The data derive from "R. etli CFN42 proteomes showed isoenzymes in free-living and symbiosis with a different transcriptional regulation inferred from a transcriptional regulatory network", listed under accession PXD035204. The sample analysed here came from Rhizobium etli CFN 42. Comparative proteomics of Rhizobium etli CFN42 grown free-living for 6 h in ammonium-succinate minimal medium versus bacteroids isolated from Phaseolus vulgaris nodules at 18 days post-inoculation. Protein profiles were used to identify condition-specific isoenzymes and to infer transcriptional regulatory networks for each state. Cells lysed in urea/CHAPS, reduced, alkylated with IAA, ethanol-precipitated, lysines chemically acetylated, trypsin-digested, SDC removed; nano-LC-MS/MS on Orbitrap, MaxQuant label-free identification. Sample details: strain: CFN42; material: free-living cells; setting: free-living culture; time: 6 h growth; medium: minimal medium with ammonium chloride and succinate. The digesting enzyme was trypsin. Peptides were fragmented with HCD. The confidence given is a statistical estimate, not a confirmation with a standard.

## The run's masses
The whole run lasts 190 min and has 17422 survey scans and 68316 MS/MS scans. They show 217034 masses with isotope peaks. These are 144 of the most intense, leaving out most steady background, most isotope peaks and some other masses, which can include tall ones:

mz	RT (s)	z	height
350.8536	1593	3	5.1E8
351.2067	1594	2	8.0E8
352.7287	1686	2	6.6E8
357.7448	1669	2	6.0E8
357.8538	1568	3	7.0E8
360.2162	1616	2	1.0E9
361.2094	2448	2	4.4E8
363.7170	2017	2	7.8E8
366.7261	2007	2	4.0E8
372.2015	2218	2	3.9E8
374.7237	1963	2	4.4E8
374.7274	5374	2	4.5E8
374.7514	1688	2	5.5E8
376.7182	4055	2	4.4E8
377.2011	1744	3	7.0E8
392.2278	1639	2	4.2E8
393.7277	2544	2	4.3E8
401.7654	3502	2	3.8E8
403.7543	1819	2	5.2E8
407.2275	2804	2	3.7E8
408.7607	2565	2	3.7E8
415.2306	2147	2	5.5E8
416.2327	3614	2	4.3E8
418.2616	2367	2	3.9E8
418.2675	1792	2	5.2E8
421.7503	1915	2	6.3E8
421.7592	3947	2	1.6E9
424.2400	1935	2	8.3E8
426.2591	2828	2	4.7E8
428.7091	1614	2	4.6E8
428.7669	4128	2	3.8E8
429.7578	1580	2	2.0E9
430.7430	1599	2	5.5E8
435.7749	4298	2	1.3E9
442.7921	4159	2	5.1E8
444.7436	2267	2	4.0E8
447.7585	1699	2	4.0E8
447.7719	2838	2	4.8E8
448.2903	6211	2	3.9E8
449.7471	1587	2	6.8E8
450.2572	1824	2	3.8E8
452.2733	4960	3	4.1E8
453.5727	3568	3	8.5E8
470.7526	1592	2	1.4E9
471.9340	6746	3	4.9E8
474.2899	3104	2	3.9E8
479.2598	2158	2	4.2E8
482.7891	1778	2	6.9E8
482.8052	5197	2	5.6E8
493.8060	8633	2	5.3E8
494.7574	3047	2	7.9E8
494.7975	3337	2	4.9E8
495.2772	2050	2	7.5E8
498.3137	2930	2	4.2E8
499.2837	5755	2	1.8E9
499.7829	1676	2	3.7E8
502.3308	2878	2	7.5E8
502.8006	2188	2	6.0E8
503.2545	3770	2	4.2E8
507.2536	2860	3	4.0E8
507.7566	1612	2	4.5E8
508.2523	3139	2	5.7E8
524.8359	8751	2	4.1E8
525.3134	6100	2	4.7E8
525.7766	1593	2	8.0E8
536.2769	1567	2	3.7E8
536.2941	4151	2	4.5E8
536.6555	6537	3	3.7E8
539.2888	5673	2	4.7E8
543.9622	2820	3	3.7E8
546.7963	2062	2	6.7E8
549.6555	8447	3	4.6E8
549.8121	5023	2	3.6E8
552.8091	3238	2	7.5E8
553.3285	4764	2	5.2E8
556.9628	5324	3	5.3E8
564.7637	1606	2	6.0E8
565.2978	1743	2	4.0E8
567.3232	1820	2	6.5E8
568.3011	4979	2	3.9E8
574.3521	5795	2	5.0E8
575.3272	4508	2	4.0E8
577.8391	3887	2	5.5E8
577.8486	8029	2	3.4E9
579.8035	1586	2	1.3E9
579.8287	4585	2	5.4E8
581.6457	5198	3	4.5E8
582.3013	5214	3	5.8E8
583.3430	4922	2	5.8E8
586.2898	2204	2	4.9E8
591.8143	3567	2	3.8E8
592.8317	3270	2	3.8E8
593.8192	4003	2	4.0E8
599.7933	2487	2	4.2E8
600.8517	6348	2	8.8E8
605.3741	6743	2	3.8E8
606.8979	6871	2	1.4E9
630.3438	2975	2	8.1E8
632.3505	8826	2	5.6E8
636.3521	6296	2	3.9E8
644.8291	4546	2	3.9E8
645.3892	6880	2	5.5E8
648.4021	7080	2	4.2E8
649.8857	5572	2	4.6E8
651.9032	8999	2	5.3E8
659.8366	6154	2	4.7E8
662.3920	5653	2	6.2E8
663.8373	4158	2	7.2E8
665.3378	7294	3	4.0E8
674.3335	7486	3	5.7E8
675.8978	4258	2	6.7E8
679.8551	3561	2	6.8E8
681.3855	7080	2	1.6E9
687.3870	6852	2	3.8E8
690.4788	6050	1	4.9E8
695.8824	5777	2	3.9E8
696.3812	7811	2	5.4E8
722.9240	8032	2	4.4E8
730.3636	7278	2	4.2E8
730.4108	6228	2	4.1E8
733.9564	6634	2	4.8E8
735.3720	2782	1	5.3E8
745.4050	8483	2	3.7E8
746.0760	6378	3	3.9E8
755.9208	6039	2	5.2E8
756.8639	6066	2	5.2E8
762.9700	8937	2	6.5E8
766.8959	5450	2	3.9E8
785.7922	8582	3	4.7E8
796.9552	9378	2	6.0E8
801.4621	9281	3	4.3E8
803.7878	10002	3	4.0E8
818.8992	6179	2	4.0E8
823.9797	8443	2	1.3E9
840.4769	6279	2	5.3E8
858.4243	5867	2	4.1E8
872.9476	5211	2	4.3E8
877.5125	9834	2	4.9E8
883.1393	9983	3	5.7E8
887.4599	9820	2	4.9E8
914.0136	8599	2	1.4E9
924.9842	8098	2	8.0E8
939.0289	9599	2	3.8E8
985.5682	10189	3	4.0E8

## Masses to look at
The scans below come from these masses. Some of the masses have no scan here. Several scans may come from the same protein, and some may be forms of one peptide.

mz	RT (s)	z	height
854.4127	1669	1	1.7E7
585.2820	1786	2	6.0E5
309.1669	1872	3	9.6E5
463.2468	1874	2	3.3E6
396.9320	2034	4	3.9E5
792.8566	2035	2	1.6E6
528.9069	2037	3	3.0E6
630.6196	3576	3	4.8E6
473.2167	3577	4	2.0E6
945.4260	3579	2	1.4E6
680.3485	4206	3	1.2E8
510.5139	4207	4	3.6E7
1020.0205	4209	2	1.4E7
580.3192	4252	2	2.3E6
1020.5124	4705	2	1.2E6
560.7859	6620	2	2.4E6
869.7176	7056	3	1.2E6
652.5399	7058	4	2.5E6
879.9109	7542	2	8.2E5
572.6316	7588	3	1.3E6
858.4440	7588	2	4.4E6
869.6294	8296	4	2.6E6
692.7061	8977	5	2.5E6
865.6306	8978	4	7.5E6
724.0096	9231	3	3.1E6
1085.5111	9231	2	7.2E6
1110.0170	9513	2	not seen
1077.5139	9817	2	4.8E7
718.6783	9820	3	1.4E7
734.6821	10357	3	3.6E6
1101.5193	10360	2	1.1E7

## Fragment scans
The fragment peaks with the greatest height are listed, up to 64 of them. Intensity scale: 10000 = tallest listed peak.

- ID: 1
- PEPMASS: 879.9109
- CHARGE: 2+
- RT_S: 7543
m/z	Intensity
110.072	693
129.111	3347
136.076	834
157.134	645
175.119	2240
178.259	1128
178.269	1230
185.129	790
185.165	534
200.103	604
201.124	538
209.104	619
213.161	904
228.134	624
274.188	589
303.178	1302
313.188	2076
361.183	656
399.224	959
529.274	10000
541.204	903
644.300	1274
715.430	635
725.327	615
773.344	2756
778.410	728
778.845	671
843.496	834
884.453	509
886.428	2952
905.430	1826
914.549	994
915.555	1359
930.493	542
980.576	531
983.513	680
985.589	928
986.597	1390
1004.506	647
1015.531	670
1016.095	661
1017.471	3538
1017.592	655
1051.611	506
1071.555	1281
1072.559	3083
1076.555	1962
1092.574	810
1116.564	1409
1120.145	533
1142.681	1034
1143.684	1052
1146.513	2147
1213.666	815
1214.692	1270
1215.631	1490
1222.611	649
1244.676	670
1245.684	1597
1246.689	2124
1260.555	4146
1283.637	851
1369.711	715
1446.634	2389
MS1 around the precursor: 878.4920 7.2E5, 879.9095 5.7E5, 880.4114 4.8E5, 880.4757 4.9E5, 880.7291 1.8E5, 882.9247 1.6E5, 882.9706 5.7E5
Peak identities: 157.134: a2+; 175.119: y1+; 185.129: b2+; 200.103: internal AQ; 303.178: y2+; 313.188: b3+; 529.274: y4+; 644.300: y5+; 725.327: b6-NH3+; 773.344: y6+; 778.845: y12-H2O++; 886.428: y7+; 1017.471: y8+; 1146.513: y9+; 1260.555: y10+; 1446.634: y11+
Possible peptides:
1. IAQWNEMIEDPEQR	0.99
From: Citrate synthase (gltA, Q2K8X4)

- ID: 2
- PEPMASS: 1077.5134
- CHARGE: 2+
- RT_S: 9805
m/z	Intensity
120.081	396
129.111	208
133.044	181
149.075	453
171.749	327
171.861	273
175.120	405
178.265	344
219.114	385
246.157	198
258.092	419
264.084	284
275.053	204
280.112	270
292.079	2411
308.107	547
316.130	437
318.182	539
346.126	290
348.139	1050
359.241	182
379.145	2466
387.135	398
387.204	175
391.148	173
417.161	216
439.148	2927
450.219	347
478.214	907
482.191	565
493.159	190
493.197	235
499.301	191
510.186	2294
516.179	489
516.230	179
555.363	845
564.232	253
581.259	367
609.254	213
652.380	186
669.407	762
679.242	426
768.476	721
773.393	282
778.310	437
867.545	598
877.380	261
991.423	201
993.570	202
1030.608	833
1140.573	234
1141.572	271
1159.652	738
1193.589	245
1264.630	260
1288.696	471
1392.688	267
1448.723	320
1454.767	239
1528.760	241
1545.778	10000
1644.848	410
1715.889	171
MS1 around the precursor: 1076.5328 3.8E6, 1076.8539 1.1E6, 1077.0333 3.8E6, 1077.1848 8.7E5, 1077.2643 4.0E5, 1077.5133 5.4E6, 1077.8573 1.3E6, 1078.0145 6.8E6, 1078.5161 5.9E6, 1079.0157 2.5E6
Peak identities: 120.081: F immonium; 133.044: C(cam) immonium; 175.120: y1+; 219.114: internal FA; 246.157: y2+; 258.092: internal PC[+57.0215]; 264.084: a2+; 280.112: internal C[+57.0215]F-CO; 292.079: b2+; 308.107: internal C[+57.0215]F; 318.182: internal FAV; 359.241: y3+; 379.145: internal C[+57.0215]FA; 387.135: internal PC[+57.0215]E; 439.148: b3+; 478.214: internal C[+57.0215]FAV; 482.191: a4+; 510.186: b4+; 516.179: internal PC[+57.0215]EE; 555.363: y5+; 581.259: a5+; 609.254: b5+; 652.380: y6-NH3+; 669.407: y6+; 679.242: internal PC[+57.0215]EEY; 768.476: y7+; 773.393: y13++; 778.310: internal PC[+57.0215]EEYV; 867.545: y8+; 1030.608: y9+; 1159.652: y10+; 1288.696: y11+; 1448.723: y12+; 1528.760: y13-NH3+; 1545.778: y13+; 1644.848: y14+; 1715.889: y15+
Possible peptides:
1. MC[+57.0215]FAVPC[+57.0215]EEYVVNPVLAR	0.99
From: Citrate synthase (gltA, Q2K8X4)

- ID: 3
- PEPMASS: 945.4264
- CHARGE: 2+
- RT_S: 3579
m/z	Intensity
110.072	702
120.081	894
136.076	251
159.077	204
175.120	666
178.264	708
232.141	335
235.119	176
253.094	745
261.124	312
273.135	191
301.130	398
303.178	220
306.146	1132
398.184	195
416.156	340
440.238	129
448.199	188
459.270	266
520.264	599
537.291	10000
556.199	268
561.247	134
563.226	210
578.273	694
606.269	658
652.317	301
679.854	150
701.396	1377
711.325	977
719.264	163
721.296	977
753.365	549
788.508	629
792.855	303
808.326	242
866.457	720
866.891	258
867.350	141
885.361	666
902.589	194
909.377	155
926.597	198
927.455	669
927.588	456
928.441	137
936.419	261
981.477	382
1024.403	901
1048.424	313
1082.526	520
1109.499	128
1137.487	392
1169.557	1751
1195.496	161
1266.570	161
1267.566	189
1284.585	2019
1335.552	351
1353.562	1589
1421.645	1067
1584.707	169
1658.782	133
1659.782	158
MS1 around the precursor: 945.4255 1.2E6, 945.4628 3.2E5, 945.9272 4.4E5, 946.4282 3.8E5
Peak identities: 110.072: H immonium; 120.081: F immonium; 136.076: Y immonium; 159.077: b2+; 175.120: y1+; 235.119: internal PH; 253.094: internal HD; 273.135: internal YH-CO; 301.130: internal YH; 303.178: y2+; 306.146: b3+; 416.156: internal YHD; 440.238: y3+; 448.199: internal FYH; 520.264: y4-NH3+; 537.291: y4+; 563.226: internal FYHD; 578.273: a5+; 606.269: b5+; 652.317: y5+; 711.325: y12++; 721.296: b6+; 753.365: y6+; 792.855: y13++; 808.326: b7+; 866.457: y7+; 909.377: b8+; 936.419: precursor-H2O++; 981.477: y8+; 1024.403: b9+; 1082.526: y9+; 1109.499: a10+; 1137.487: b10+; 1169.557: y10+; 1266.570: y11-H2O+; 1267.566: y11-NH3+; 1284.585: y11+; 1335.552: b12-H2O+; 1353.562: b12+; 1421.645: y12+; 1584.707: y13+
Possible peptides:
1. SAFYHDSTDITDPHQR	0.99
From: Citrate synthase (gltA, Q2K8X4)

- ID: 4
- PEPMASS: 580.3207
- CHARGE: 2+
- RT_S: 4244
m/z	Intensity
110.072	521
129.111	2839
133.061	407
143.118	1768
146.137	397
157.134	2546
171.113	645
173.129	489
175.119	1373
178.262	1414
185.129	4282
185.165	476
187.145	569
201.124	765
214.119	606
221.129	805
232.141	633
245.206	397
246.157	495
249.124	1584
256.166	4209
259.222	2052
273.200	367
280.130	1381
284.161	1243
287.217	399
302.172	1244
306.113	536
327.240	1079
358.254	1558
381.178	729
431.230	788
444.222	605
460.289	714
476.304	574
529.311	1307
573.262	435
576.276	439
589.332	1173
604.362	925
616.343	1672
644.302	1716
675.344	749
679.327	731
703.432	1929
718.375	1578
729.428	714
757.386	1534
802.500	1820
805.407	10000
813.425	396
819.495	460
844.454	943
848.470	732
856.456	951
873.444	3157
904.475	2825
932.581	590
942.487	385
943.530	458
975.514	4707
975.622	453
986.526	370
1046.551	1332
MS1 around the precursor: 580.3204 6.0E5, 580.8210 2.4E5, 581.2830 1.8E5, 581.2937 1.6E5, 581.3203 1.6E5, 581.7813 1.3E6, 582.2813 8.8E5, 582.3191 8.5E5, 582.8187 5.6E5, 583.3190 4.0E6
Peak identities: 143.118: internal AV-CO; 157.134: a2+; 171.113: internal AV; 175.119: y1+; 185.129: b2+; 246.157: y2+; 256.166: b3+; 460.289: y4+; 589.332: y5+; 718.375: y6+; 805.407: y7+; 904.475: y8+; 975.514: y9+; 1046.551: y10+
Possible peptides:
1. LAAVSEETIAR	0.99
From: Probable transcriptional regulator protein, TetR family (RHE_CH00799, Q2KC26)

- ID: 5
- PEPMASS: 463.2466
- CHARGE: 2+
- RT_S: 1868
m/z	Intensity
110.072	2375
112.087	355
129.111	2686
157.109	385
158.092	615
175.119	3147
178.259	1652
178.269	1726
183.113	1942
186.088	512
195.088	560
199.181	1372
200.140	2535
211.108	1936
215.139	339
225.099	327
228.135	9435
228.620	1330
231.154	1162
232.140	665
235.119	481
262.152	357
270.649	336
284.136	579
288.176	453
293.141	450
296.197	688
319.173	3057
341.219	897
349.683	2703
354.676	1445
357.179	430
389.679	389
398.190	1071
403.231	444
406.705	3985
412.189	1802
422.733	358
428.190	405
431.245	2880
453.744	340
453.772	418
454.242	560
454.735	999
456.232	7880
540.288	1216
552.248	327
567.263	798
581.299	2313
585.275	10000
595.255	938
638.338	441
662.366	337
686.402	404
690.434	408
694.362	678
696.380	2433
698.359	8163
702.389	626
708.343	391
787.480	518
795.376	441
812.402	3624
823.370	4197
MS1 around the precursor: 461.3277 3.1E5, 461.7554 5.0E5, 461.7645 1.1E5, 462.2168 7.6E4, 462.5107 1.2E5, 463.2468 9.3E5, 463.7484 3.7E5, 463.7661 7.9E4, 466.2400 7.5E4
Peak identities: 110.072: H immonium; 112.087: R-NH3 immonium; 157.109: y1-H2O+; 158.092: y1-NH3+; 175.119: y1+; 200.140: a2+; 211.108: b2-NH3+; 225.099: internal HS; 228.135: b2+; 228.620: y4++; 232.140: y2+; 284.136: y5-H2O++; 293.141: y5++; 319.173: y3+; 341.219: b3+; 349.683: y6++; 357.179: internal NIE; 398.190: y7-NH3++; 406.705: y7++; 454.242: precursor-H2O++; 454.735: precursor-NH3++; 456.232: y4+; 567.263: y5-H2O+; 585.275: y5+; 698.359: y6+; 795.376: y7-NH3+; 812.402: y7+
Possible peptides:
1. LNIEHSGR	0.99
From: Probable transcriptional regulator protein, TetR family (RHE_CH00799, Q2KC26)

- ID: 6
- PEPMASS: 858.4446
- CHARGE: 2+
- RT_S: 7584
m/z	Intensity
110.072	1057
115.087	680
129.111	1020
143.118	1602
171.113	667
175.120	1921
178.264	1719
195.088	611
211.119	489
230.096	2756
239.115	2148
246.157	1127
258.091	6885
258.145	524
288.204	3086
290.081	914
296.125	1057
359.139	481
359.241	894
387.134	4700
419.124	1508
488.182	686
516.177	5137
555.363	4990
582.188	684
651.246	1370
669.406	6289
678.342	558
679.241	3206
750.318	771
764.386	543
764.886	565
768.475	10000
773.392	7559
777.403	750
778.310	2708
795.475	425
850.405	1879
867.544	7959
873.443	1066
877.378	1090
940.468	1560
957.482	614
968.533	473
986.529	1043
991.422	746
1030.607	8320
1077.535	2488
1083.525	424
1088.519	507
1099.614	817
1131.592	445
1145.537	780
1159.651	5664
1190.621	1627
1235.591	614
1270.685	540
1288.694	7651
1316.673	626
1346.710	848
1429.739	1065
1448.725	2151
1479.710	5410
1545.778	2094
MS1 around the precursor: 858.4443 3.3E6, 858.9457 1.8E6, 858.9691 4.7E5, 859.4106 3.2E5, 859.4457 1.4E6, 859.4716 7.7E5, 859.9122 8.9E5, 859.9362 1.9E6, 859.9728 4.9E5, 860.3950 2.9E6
Against scan 2, this peptide measures about 438.14 Da lighter. Recurring here: that scan's y7+, y8+, y9+, y10+, y11+, y12+, y13+ and y13++. Moved by the same mass: scan 2's b5+ to 171.113 (b2+ here).
Peak identities: 143.118: a2+; 171.113: b2+; 175.120: y1+; 230.096: internal PC[+57.0215]-CO; 246.157: y2+; 258.091: internal PC[+57.0215]; 290.081: internal C[+57.0215]E; 359.241: y3+; 387.134: internal PC[+57.0215]E; 419.124: internal C[+57.0215]EE; 516.177: internal PC[+57.0215]EE; 555.363: y5+; 582.188: internal C[+57.0215]EEY; 669.406: y6+; 679.241: internal PC[+57.0215]EEY; 764.386: y13-H2O++; 764.886: y13-NH3++; 768.475: y7+; 773.392: y13++; 778.310: internal PC[+57.0215]EEYV; 867.544: y8+; 1030.607: y9+; 1159.651: y10+; 1270.685: y11-H2O+; 1288.694: y11+; 1448.725: y12+; 1545.778: y13+
Possible peptides:
1. AVPC[+57.0215]EEYVVNPVLAR	0.99
From: Citrate synthase (gltA, Q2K8X4)

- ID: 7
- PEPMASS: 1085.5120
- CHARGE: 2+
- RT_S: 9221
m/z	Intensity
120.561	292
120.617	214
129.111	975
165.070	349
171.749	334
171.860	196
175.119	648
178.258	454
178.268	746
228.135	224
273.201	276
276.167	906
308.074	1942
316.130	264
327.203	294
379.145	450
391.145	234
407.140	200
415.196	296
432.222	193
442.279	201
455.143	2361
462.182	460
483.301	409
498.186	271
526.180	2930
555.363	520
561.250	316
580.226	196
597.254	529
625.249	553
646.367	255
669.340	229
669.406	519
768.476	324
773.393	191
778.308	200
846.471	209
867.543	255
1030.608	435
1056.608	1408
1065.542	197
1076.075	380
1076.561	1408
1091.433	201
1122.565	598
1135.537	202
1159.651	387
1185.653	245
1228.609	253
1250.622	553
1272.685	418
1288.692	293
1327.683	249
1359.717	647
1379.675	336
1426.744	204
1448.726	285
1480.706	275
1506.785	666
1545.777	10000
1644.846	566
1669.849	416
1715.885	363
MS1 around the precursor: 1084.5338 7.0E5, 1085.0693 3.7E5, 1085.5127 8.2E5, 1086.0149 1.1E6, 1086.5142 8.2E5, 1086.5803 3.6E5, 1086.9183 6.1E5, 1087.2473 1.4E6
Relative to scan 2, the neutral mass is about 16.00 Da heavier. The peaks in common include scan 2's y9+, y10+, y11+, y12+, y13+, y13++, y14+ and y15+. Moved by the same mass: that scan's b2+ to 308.074, b3+ to 455.143, b4+ to 526.180, b5+ to 625.249.
Peak identities: 175.119: y1+; 308.074: b2+; 379.145: internal C[+57.0215]FA; 391.145: b3-CH4SO+; 455.143: b3+; 462.182: b4-CH4SO+; 498.186: a4+; 526.180: b4+; 555.363: y5+; 561.250: b5-CH4SO+; 597.254: a5+; 625.249: b5+; 669.406: y6+; 768.476: y7+; 773.393: y13++; 778.308: internal PC[+57.0215]EEYV; 867.543: y8+; 1030.608: y9+; 1159.651: y10+; 1288.692: y11+; 1448.726: y12+; 1545.777: y13+; 1644.846: y14+; 1715.885: y15+
Possible peptides:
1. M[+15.9949]C[+57.0215]FAVPC[+57.0215]EEYVVNPVLAR	0.99
From: Citrate synthase (gltA, Q2K8X4)

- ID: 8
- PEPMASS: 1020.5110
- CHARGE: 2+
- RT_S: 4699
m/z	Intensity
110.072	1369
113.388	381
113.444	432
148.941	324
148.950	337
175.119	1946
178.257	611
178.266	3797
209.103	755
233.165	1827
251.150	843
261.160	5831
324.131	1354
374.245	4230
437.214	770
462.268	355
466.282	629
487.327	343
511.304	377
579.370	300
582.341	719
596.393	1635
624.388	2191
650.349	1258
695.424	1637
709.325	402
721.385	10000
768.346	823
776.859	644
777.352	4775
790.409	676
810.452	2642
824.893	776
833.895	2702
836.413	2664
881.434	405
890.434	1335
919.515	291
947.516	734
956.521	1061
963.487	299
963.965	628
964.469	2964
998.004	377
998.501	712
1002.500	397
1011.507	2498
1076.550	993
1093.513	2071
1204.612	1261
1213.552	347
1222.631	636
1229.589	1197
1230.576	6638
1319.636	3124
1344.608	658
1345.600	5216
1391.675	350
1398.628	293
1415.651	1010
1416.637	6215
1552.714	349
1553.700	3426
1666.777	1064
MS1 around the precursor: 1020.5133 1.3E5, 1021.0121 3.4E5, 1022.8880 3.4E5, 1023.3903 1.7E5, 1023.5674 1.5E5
Peak identities: 110.072: H immonium; 175.119: y1+; 209.103: internal HA; 233.165: a2+; 251.150: internal LH; 261.160: b2+; 324.131: internal HAD; 374.245: b3+; 437.214: internal LHAD; 462.268: y4+; 487.327: b4+; 511.304: internal FILH; 596.393: a5+; 624.388: b5+; 650.349: y6+; 695.424: b6+; 721.385: y7+; 768.346: y14-H2O++; 777.352: y14++; 810.452: b7+; 824.893: b15-NH3++; 833.895: y15++; 836.413: y8+; 881.434: y16-H2O++; 890.434: y16++; 919.515: a8+; 947.516: b8+; 963.965: y17++; 964.469: y9+; 1011.507: precursor-H2O++; 1076.550: b9+; 1093.513: y10+; 1204.612: b10+; 1213.552: y11-NH3+; 1230.576: y11+; 1319.636: b11+; 1345.600: y12+; 1398.628: y13-H2O+; 1416.637: y13+; 1553.700: y14+; 1666.777: y15+
Possible peptides:
1. IFILHADHEQN[+0.9840]ASTSTVR	0.99
From: Citrate synthase (gltA, Q2K8X4)

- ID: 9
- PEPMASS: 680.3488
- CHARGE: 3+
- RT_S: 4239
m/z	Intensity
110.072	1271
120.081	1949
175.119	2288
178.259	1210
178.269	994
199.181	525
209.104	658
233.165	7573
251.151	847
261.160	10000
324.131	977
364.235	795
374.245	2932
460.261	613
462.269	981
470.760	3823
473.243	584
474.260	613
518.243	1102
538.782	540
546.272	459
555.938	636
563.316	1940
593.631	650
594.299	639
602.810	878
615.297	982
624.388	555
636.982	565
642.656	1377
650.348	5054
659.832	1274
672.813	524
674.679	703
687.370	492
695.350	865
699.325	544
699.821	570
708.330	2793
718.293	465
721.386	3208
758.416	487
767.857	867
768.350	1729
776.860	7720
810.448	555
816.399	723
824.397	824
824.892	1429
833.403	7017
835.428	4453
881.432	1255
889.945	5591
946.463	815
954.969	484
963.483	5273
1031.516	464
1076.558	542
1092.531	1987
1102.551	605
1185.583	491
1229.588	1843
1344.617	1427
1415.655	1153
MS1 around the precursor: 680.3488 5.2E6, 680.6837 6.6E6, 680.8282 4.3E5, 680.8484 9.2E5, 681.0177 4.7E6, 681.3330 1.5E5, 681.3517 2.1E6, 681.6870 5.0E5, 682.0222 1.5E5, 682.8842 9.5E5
Against scan 8, the neutral mass is about 0.98 Da lighter. The peaks in common include scan 8's b3+, b5+, b7+, b9+, y1+, y4+, y6+ and y7+. Moved by the same mass: scan 8's y8+ to 835.428, y9+ to 963.483, y10+ to 1092.531, y11+ to 1229.588, y12+ to 1344.617.
Peak identities: 110.072: H immonium; 120.081: F immonium; 175.119: y1+; 209.104: internal HA; 233.165: a2+; 251.151: internal LH; 261.160: b2+; 324.131: internal HAD; 364.235: internal ILH; 374.245: b3+; 462.269: y4+; 473.243: y9-H2O++; 474.260: b8++; 538.782: b9++; 555.938: y15+++; 563.316: y5+; 593.631: y16+++; 594.299: b10-NH3++; 602.810: b10++; 615.297: y11++; 624.388: b5+; 642.656: y17+++; 650.348: y6+; 659.832: b11++; 672.813: y12++; 674.679: precursor-NH3+++; 695.350: b12++; 699.325: y13-H2O++; 699.821: y13-NH3++; 708.330: y13++; 721.386: y7+; 767.857: y14-H2O++; 768.350: y14-NH3++; 776.860: y14++; 810.448: b7+; 824.397: b15-NH3++; 824.892: y15-NH3++; 833.403: y15++; 835.428: y8+; 881.432: y16-NH3++; 889.945: y16++; 946.463: y9-NH3+; 954.969: y17-NH3++; 963.483: y9+; 1076.558: b9+; 1092.531: y10+; 1229.588: y11+; 1344.617: y12+; 1415.655: y13+
Possible peptides:
1. IFILHADHEQNASTSTVR	0.99
From: Citrate synthase (gltA, Q2K8X4)

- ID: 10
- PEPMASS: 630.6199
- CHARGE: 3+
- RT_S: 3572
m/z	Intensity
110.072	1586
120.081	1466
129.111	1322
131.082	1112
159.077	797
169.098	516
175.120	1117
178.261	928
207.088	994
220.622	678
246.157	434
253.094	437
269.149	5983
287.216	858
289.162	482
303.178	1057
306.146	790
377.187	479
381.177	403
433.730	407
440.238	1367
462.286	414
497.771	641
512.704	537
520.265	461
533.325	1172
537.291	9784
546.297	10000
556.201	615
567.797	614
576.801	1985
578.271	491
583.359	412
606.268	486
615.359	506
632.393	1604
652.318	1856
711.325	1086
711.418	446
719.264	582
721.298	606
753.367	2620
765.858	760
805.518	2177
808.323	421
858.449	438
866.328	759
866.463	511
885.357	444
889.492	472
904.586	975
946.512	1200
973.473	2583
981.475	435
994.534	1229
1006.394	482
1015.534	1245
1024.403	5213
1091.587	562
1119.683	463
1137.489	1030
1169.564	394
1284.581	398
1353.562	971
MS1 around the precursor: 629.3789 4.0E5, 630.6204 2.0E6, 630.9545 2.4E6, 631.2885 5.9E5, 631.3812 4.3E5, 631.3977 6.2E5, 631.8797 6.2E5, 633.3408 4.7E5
The same neutral mass as scan 3, in a different charge state and at about the same time. Recurring here: that scan's y3+, y4+, y5+, y6+, y8+, y10+, y11+ and y12++.
Peak identities: 110.072: H immonium; 120.081: F immonium; 131.082: a2+; 159.077: b2+; 175.120: y1+; 220.622: y3++; 253.094: internal HD; 269.149: y4++; 303.178: y2+; 306.146: b3+; 377.187: y6++; 433.730: y7++; 440.238: y3+; 512.704: b9++; 520.265: y4-NH3+; 537.291: y4+; 578.271: a5+; 606.268: b5+; 652.318: y5+; 711.325: y12++; 721.298: b6+; 753.367: y6+; 808.323: b7+; 981.475: y8+; 1006.394: b9-H2O+; 1024.403: b9+; 1137.489: b10+; 1169.564: y10+; 1284.581: y11+; 1353.562: b12+
Possible peptides:
1. SAFYHDSTDITDPHQR	0.99
From: Citrate synthase (gltA, Q2K8X4)

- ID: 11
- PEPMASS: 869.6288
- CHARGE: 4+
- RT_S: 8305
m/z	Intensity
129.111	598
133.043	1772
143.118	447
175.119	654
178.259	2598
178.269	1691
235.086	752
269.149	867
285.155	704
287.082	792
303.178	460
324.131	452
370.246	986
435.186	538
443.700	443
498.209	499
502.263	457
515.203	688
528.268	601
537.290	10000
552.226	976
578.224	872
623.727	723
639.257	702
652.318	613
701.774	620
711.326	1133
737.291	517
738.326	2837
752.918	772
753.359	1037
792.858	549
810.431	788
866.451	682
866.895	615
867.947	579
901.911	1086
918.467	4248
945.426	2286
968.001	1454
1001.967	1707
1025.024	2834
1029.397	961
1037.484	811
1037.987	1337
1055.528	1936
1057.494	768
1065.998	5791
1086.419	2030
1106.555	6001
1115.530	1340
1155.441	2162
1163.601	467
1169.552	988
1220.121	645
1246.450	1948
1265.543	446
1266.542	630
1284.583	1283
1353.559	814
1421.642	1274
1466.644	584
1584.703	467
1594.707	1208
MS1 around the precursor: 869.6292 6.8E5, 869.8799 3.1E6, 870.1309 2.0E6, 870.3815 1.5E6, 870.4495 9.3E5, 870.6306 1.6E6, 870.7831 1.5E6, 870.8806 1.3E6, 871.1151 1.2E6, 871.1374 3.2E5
Against scan 3, this peptide measures about 1585.65 Da heavier. The peaks in common include that scan's y6+, y7+, y10+, y11+, y12+, y12++, y13+ and y13++.
Peak identities: 133.043: C(cam) immonium; 175.119: y1+; 269.149: y4++; 303.178: y2+; 324.131: b3+; 435.186: b8++; 515.203: b9++; 537.290: y4+; 623.727: b11++; 639.257: b6+; 652.318: y5+; 701.774: b13++; 711.326: y12++; 737.291: b14++; 738.326: b7+; 753.359: y6+; 792.858: y13++; 866.451: y7+; 901.911: y15++; 945.426: y16++; 1001.967: y17++; 1029.397: b9+; 1037.484: y18++; 1037.987: y18++ isotope; 1057.494: y19-NH3++; 1065.998: y19++; 1086.419: b10+; 1115.530: y20++; 1169.552: y10+; 1246.450: b11+; 1284.583: y11+; 1421.642: y12+; 1584.703: y13+
Possible peptides:
1. DAHPM[+15.9949]AVMC[+57.0215]GC[+57.0215]VGALSAFYHDSTDITDPHQR	0.98
From: Citrate synthase (gltA, Q2K8X4)

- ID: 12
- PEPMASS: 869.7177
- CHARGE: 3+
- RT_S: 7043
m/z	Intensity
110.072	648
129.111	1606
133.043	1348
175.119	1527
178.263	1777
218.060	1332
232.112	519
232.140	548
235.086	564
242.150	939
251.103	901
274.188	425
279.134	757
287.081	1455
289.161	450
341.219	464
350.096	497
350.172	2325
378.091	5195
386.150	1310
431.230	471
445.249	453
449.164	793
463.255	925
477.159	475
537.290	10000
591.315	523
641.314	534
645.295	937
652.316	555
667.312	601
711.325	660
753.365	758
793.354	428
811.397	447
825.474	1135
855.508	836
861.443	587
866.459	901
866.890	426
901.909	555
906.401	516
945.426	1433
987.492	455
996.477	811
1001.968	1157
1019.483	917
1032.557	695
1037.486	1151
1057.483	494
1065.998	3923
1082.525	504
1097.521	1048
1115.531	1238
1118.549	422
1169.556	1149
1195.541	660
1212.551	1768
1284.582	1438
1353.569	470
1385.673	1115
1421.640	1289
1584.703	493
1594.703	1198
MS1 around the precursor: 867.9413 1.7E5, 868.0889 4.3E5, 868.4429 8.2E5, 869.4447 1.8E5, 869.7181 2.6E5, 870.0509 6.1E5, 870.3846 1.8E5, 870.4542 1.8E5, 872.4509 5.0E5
Against scan 3, the neutral mass is about 717.29 Da heavier. Shared peaks include that scan's y5+, y6+, y9+, y10+, y11+, y12+, y12++ and y13+.
Peak identities: 110.072: H immonium; 133.043: a1+; 175.119: y1+; 218.060: b2+; 242.150: internal GAL; 341.219: internal VGAL; 350.096: a3+; 378.091: b3+; 449.164: a4+; 477.159: b4+; 537.290: y4+; 652.316: y5+; 711.325: y12++; 753.365: y6+; 901.909: y15++; 945.426: y16++; 1001.968: y17++; 1037.486: y18++; 1057.483: y19-NH3++; 1065.998: y19++; 1082.525: y9+; 1115.531: y20++; 1169.556: y10+; 1195.541: y21++; 1284.582: y11+; 1421.640: y12+; 1584.703: y13+
Possible peptides:
1. C[+57.0215]GC[+57.0215]VGALSAFYHDSTDITDPHQR	0.99
From: Citrate synthase (gltA, Q2K8X4)

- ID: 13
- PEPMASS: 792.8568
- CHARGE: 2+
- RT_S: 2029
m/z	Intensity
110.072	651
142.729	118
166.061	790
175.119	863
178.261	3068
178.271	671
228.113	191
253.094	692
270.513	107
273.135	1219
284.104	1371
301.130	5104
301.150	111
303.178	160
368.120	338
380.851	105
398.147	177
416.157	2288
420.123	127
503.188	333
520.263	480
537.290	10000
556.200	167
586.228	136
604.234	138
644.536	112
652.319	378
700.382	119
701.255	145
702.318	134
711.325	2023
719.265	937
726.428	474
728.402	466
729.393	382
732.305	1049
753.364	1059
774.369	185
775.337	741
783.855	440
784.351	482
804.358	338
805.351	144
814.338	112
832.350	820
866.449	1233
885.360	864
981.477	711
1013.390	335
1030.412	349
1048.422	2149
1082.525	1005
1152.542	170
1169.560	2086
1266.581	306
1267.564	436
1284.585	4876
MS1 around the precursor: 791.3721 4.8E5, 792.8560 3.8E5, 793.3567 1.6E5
Against scan 10, this peptide measures about 305.14 Da lighter. Shared peaks include that scan's y2+, y4+, y5+, y6+, y8+, y10+, y11+ and y12++. Shifted by that mass: that scan's b5+ to 301.130 (b2+ here), b6+ to 416.157 (b3+ here), b7+ to 503.188 (b4+ here), b9+ to 719.265 (b6+ here), b10+ to 832.350 (b7+ here).
Peak identities: 110.072: H immonium; 175.119: y1+; 253.094: internal HD; 273.135: a2+; 301.130: b2+; 303.178: y2+; 398.147: b3-H2O+; 416.157: b3+; 503.188: b4+; 520.263: y4-NH3+; 537.290: y4+; 586.228: b5-H2O+; 604.234: b5+; 652.319: y5+; 701.255: b6-H2O+; 702.318: y12-H2O++; 711.325: y12++; 719.265: b6+; 753.364: y6+; 783.855: precursor-H2O++; 784.351: precursor-NH3++; 804.358: a7+; 814.338: b7-H2O+; 832.350: b7+; 866.449: y7+; 981.477: y8+; 1030.412: b9-H2O+; 1048.422: b9+; 1082.525: y9+; 1169.560: y10+; 1266.581: y11-H2O+; 1267.564: y11-NH3+; 1284.585: y11+
Possible peptides:
1. YHDSTDITDPHQR	0.99
From: Citrate synthase (gltA, Q2K8X4)

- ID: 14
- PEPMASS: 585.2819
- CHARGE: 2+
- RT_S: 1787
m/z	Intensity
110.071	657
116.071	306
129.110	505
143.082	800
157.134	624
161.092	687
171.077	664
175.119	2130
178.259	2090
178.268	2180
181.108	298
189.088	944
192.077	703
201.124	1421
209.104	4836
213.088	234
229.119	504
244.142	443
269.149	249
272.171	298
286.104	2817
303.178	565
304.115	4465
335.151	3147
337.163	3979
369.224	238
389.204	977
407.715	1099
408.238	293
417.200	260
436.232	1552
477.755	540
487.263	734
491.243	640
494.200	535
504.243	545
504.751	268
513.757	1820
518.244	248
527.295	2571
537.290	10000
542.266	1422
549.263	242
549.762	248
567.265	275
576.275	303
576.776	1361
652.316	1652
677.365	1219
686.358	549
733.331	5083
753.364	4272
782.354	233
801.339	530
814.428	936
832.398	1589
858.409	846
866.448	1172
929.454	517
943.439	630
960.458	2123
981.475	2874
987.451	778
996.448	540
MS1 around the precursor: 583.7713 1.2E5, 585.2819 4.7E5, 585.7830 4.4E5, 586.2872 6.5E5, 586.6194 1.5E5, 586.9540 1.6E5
Relative to scan 13, this peptide measures about 415.15 Da lighter. Recurring here: that scan's y1+, y2+, y4+, y5+, y6+, y7+ and y8+. Shifted by that mass: that scan's b5+ to 189.088 (b2+ here), b6+ to 304.115 (b3+ here), b7+ to 417.200 (b4+ here).
Peak identities: 110.071: H immonium; 161.092: a2+; 171.077: b2-H2O+; 175.119: y1+; 189.088: b2+; 201.124: internal DI-CO; 213.088: internal DP; 229.119: internal DI; 286.104: b3-H2O+; 303.178: y2+; 304.115: b3+; 389.204: a4+; 417.200: b4+; 491.243: y8++; 518.244: b5+; 537.290: y4+; 576.275: precursor-H2O++; 652.316: y5+; 753.364: y6+; 866.448: y7+; 981.475: y8+
Possible peptides:
1. STDITDPHQR	0.99
From: Citrate synthase (gltA, Q2K8X4)

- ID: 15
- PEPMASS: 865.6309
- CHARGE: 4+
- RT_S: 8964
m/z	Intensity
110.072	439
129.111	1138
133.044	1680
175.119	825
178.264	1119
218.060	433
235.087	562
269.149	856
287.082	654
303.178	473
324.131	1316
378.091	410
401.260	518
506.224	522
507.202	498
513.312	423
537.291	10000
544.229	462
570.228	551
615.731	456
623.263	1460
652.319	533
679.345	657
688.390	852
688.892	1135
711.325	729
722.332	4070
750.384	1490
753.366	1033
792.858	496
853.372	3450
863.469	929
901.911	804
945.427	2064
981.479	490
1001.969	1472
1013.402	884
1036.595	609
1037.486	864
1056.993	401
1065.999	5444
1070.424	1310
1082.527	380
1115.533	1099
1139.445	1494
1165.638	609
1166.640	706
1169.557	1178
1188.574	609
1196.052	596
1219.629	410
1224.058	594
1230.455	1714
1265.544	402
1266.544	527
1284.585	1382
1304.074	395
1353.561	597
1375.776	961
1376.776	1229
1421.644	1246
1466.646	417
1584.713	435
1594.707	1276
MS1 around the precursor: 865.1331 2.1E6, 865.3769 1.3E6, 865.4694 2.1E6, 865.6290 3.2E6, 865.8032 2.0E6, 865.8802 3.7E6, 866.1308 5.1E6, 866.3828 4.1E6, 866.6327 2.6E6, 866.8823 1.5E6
Compared with scan 11, this peptide measures about 15.99 Da lighter. The peaks in common include scan 11's y13+, y13++, y15++, y16++, y17++, y18++, y19++ and y20++. Shifted by that mass, divided by the ion's charge: scan 11's b6+ to 623.263, b7+ to 722.332, b9+ to 1013.402, b9++ to 507.202, b10+ to 1070.424.
Peak identities: 110.072: H immonium; 133.044: C(cam) immonium; 175.119: y1+; 218.060: internal C[+57.0215]G; 269.149: y4++; 303.178: y2+; 324.131: b3+; 378.091: internal C[+57.0215]GC[+57.0215]; 507.202: b9++; 537.291: y4+; 615.731: b11++; 623.263: b6+; 652.319: y5+; 711.325: y12++; 722.332: b7+; 753.366: y6+; 792.858: y13++; 853.372: b8+; 901.911: y15++; 945.427: y16++; 981.479: y8+; 1001.969: y17++; 1013.402: b9+; 1037.486: y18++; 1056.993: y19-H2O++; 1065.999: y19++; 1070.424: b10+; 1082.527: y9+; 1115.533: y20++; 1169.557: y10+; 1224.058: y22++; 1230.455: b11+; 1284.585: y11+; 1304.074: y23++; 1421.644: y12+; 1584.713: y13+
Possible peptides:
1. DAHPMAVMC[+57.0215]GC[+57.0215]VGALSAFYHDSTDITDPHQR	0.99
From: Citrate synthase (gltA, Q2K8X4)

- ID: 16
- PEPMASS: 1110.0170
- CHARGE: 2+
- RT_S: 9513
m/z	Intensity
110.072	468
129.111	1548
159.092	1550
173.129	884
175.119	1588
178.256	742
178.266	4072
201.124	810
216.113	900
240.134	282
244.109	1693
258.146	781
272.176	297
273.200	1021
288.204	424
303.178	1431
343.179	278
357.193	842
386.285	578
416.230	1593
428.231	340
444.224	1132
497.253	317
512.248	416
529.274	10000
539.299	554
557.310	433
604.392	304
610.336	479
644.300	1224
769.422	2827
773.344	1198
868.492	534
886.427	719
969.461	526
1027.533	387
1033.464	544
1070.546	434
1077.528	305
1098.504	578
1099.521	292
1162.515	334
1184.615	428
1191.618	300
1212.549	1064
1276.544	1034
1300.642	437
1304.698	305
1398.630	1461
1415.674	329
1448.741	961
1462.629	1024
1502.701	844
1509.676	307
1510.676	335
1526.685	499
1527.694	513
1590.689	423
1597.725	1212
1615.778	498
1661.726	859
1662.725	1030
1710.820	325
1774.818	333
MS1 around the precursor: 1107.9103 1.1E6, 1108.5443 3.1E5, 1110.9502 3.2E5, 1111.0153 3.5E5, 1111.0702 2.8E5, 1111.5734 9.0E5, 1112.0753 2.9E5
Peak identities: 159.092: W immonium; 173.129: a2+; 175.119: y1+; 201.124: b2+; 216.113: internal GW-CO; 240.134: b3-H2O+; 244.109: internal GW; 258.146: b3+; 303.178: y2+; 343.179: internal VGW; 357.193: internal GWI; 416.230: a4+; 428.231: internal GWIA; 444.224: b4+; 512.248: y4-NH3+; 529.274: y4+; 539.299: b5-H2O+; 557.310: b5+; 610.336: b6-H2O+; 644.300: y5+; 773.344: y6+; 886.427: y7+; 969.461: y8-CH4SO+; 1033.464: y8+; 1098.504: y9-CH4SO+; 1162.515: y9+; 1212.549: y10-CH4SO+; 1276.544: y10+; 1398.630: y11-CH4SO+; 1462.629: y11+; 1526.685: y12-CH4SO+; 1527.694: y12-CH4SO+ isotope; 1590.689: y12+; 1597.725: y13-CH4SO+; 1661.726: y13+; 1662.725: y13+ isotope; 1710.820: y14-CH4SO+; 1774.818: y14+
Possible peptides:
1. TVGWIAQWNEM[+15.9949]IEDPEQR at M+1	0.99
From: Citrate synthase (gltA, Q2K8X4)

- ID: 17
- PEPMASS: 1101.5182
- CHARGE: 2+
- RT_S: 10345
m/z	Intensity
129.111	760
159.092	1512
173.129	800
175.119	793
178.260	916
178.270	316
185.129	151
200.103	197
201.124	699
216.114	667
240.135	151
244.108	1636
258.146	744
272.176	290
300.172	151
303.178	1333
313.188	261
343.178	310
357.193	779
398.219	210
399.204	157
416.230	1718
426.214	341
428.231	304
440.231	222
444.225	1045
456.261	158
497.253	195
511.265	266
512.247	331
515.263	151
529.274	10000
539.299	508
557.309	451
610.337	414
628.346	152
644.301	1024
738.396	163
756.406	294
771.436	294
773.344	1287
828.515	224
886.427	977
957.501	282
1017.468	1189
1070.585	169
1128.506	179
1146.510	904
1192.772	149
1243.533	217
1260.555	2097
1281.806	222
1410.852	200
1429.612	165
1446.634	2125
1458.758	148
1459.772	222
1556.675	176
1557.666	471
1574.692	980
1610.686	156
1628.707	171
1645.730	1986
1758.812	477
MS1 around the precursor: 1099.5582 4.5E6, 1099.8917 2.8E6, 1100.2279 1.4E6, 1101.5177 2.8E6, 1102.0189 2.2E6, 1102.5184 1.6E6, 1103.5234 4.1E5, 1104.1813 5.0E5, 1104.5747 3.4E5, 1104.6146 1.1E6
Compared with scan 1, this peptide measures about 443.21 Da heavier. Recurring here: that scan's y4+, y5+, y6+, y7+, y8+, y9+, y10+ and y11+. Shifted by that mass: that scan's b2+ to 628.346 (b6+ here), b3+ to 756.406 (b7+ here).
Peak identities: 159.092: W immonium; 173.129: a2+; 175.119: y1+; 185.129: internal IA; 200.103: internal AQ; 201.124: b2+; 216.114: internal GW-CO; 240.135: b3-H2O+; 244.108: internal GW; 258.146: b3+; 272.176: internal WI-CO; 300.172: internal WI; 303.178: y2+; 313.188: internal IAQ; 343.178: internal VGW; 357.193: internal GWI; 416.230: a4+; 426.214: b4-H2O+; 428.231: internal GWIA; 444.225: b4+; 456.261: internal VGWI; 511.265: y4-H2O+; 512.247: y4-NH3+; 529.274: y4+; 539.299: b5-H2O+; 557.309: b5+; 610.337: b6-H2O+; 628.346: b6+; 644.301: y5+; 738.396: b7-H2O+; 756.406: b7+; 773.344: y6+; 886.427: y7+; 1017.468: y8+; 1128.506: y9-H2O+; 1146.510: y9+; 1243.533: y10-NH3+; 1260.555: y10+; 1429.612: y11-NH3+; 1446.634: y11+; 1556.675: y12-H2O+; 1557.666: y12-NH3+; 1574.692: y12+; 1628.707: y13-NH3+; 1645.730: y13+; 1758.812: y14+
Possible peptides:
1. TVGWIAQWNEMIEDPEQR	0.99
From: Citrate synthase (gltA, Q2K8X4)

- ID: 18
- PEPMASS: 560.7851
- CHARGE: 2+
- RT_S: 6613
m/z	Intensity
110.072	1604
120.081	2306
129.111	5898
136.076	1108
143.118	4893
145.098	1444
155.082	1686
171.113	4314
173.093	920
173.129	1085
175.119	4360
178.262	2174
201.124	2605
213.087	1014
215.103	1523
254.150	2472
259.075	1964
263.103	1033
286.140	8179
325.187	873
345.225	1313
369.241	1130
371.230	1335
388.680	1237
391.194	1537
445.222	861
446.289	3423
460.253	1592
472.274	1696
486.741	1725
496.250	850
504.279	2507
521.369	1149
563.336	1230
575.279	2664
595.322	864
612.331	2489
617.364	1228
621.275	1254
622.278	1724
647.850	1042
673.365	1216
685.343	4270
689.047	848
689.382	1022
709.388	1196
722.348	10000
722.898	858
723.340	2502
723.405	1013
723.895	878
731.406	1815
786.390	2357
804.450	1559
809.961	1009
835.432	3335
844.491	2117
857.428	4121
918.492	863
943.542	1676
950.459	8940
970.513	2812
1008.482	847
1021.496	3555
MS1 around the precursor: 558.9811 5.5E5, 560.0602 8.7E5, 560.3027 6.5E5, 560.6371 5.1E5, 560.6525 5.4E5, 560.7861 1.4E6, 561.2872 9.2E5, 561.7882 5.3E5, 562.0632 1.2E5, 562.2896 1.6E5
Peak identities: 120.081: F immonium; 143.118: a2+; 171.113: b2+; 175.119: y1+; 286.140: b3+; 345.225: y3+; 460.253: y4+; 575.279: y5+; 722.348: y6+; 835.432: y7+; 950.459: y8+; 1021.496: y9+
Possible peptides:
1. VADIFDDAVR	0.99
From: Probable transcriptional regulator protein, TetR family (RHE_CH00799, Q2KC26)

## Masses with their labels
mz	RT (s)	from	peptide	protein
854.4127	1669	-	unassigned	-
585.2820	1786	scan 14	STDITDPHQR	gltA
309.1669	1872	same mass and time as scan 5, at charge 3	LNIEHSGR	Probable transcriptional regulator protein, TetR family (Q2KC26)
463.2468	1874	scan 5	LNIEHSGR	Probable transcriptional regulator protein, TetR family (Q2KC26)
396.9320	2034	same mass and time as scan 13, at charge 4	YHDSTDITDPHQR	gltA
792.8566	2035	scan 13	YHDSTDITDPHQR	gltA
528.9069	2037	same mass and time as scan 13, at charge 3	YHDSTDITDPHQR	gltA
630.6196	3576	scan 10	SAFYHDSTDITDPHQR	gltA
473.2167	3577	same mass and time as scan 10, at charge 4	SAFYHDSTDITDPHQR	gltA
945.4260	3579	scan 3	SAFYHDSTDITDPHQR	gltA
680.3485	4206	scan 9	IFILHADHEQNASTSTVR	gltA
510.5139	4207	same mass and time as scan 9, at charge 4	IFILHADHEQNASTSTVR	gltA
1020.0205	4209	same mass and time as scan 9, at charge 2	IFILHADHEQNASTSTVR	gltA
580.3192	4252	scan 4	LAAVSEETIAR	Probable transcriptional regulator protein, TetR family (Q2KC26)
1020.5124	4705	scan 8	IFILHADHEQN[+0.9840]ASTSTVR	gltA
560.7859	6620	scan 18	VADIFDDAVR	Probable transcriptional regulator protein, TetR family (Q2KC26)
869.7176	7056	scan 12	C[+57.0215]GC[+57.0215]VGALSAFYHDSTDITDPHQR	gltA
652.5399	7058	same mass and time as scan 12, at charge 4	C[+57.0215]GC[+57.0215]VGALSAFYHDSTDITDPHQR	gltA
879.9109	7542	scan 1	IAQWNEMIEDPEQR	gltA
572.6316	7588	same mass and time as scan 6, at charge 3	AVPC[+57.0215]EEYVVNPVLAR	gltA
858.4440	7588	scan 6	AVPC[+57.0215]EEYVVNPVLAR	gltA
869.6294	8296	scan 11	DAHPM[+15.9949]AVMC[+57.0215]GC[+57.0215]VGALSAFYHDSTDITDPHQR	gltA
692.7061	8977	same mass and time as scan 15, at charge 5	DAHPMAVMC[+57.0215]GC[+57.0215]VGALSAFYHDSTDITDPHQR	gltA
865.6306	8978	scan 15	DAHPMAVMC[+57.0215]GC[+57.0215]VGALSAFYHDSTDITDPHQR	gltA
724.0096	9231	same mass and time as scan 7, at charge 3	M[+15.9949]C[+57.0215]FAVPC[+57.0215]EEYVVNPVLAR	gltA
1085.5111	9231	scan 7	M[+15.9949]C[+57.0215]FAVPC[+57.0215]EEYVVNPVLAR	gltA
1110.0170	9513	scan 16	TVGWIAQWNEM[+15.9949]IEDPEQR at M+1	gltA
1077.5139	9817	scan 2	MC[+57.0215]FAVPC[+57.0215]EEYVVNPVLAR	gltA
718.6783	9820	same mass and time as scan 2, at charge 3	MC[+57.0215]FAVPC[+57.0215]EEYVVNPVLAR	gltA
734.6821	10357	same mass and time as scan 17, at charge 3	TVGWIAQWNEMIEDPEQR	gltA
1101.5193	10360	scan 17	TVGWIAQWNEMIEDPEQR	gltA

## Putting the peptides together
- Scans 1, 2, 3, 6, 7, 8, 9, 10, 11, 12, 13, 14, 15, 16 and 17: 10 peptides of Citrate synthase (gltA, Q2K8X4). These scans cover residues 128-158, 201-218, 223-240 and 390-407 of its 429 residues.
- Scans 4, 5 and 18: 3 peptides of Probable transcriptional regulator protein, TetR family (RHE_CH00799, Q2KC26). These scans cover residues 135-152 and 180-190 of its 213 residues.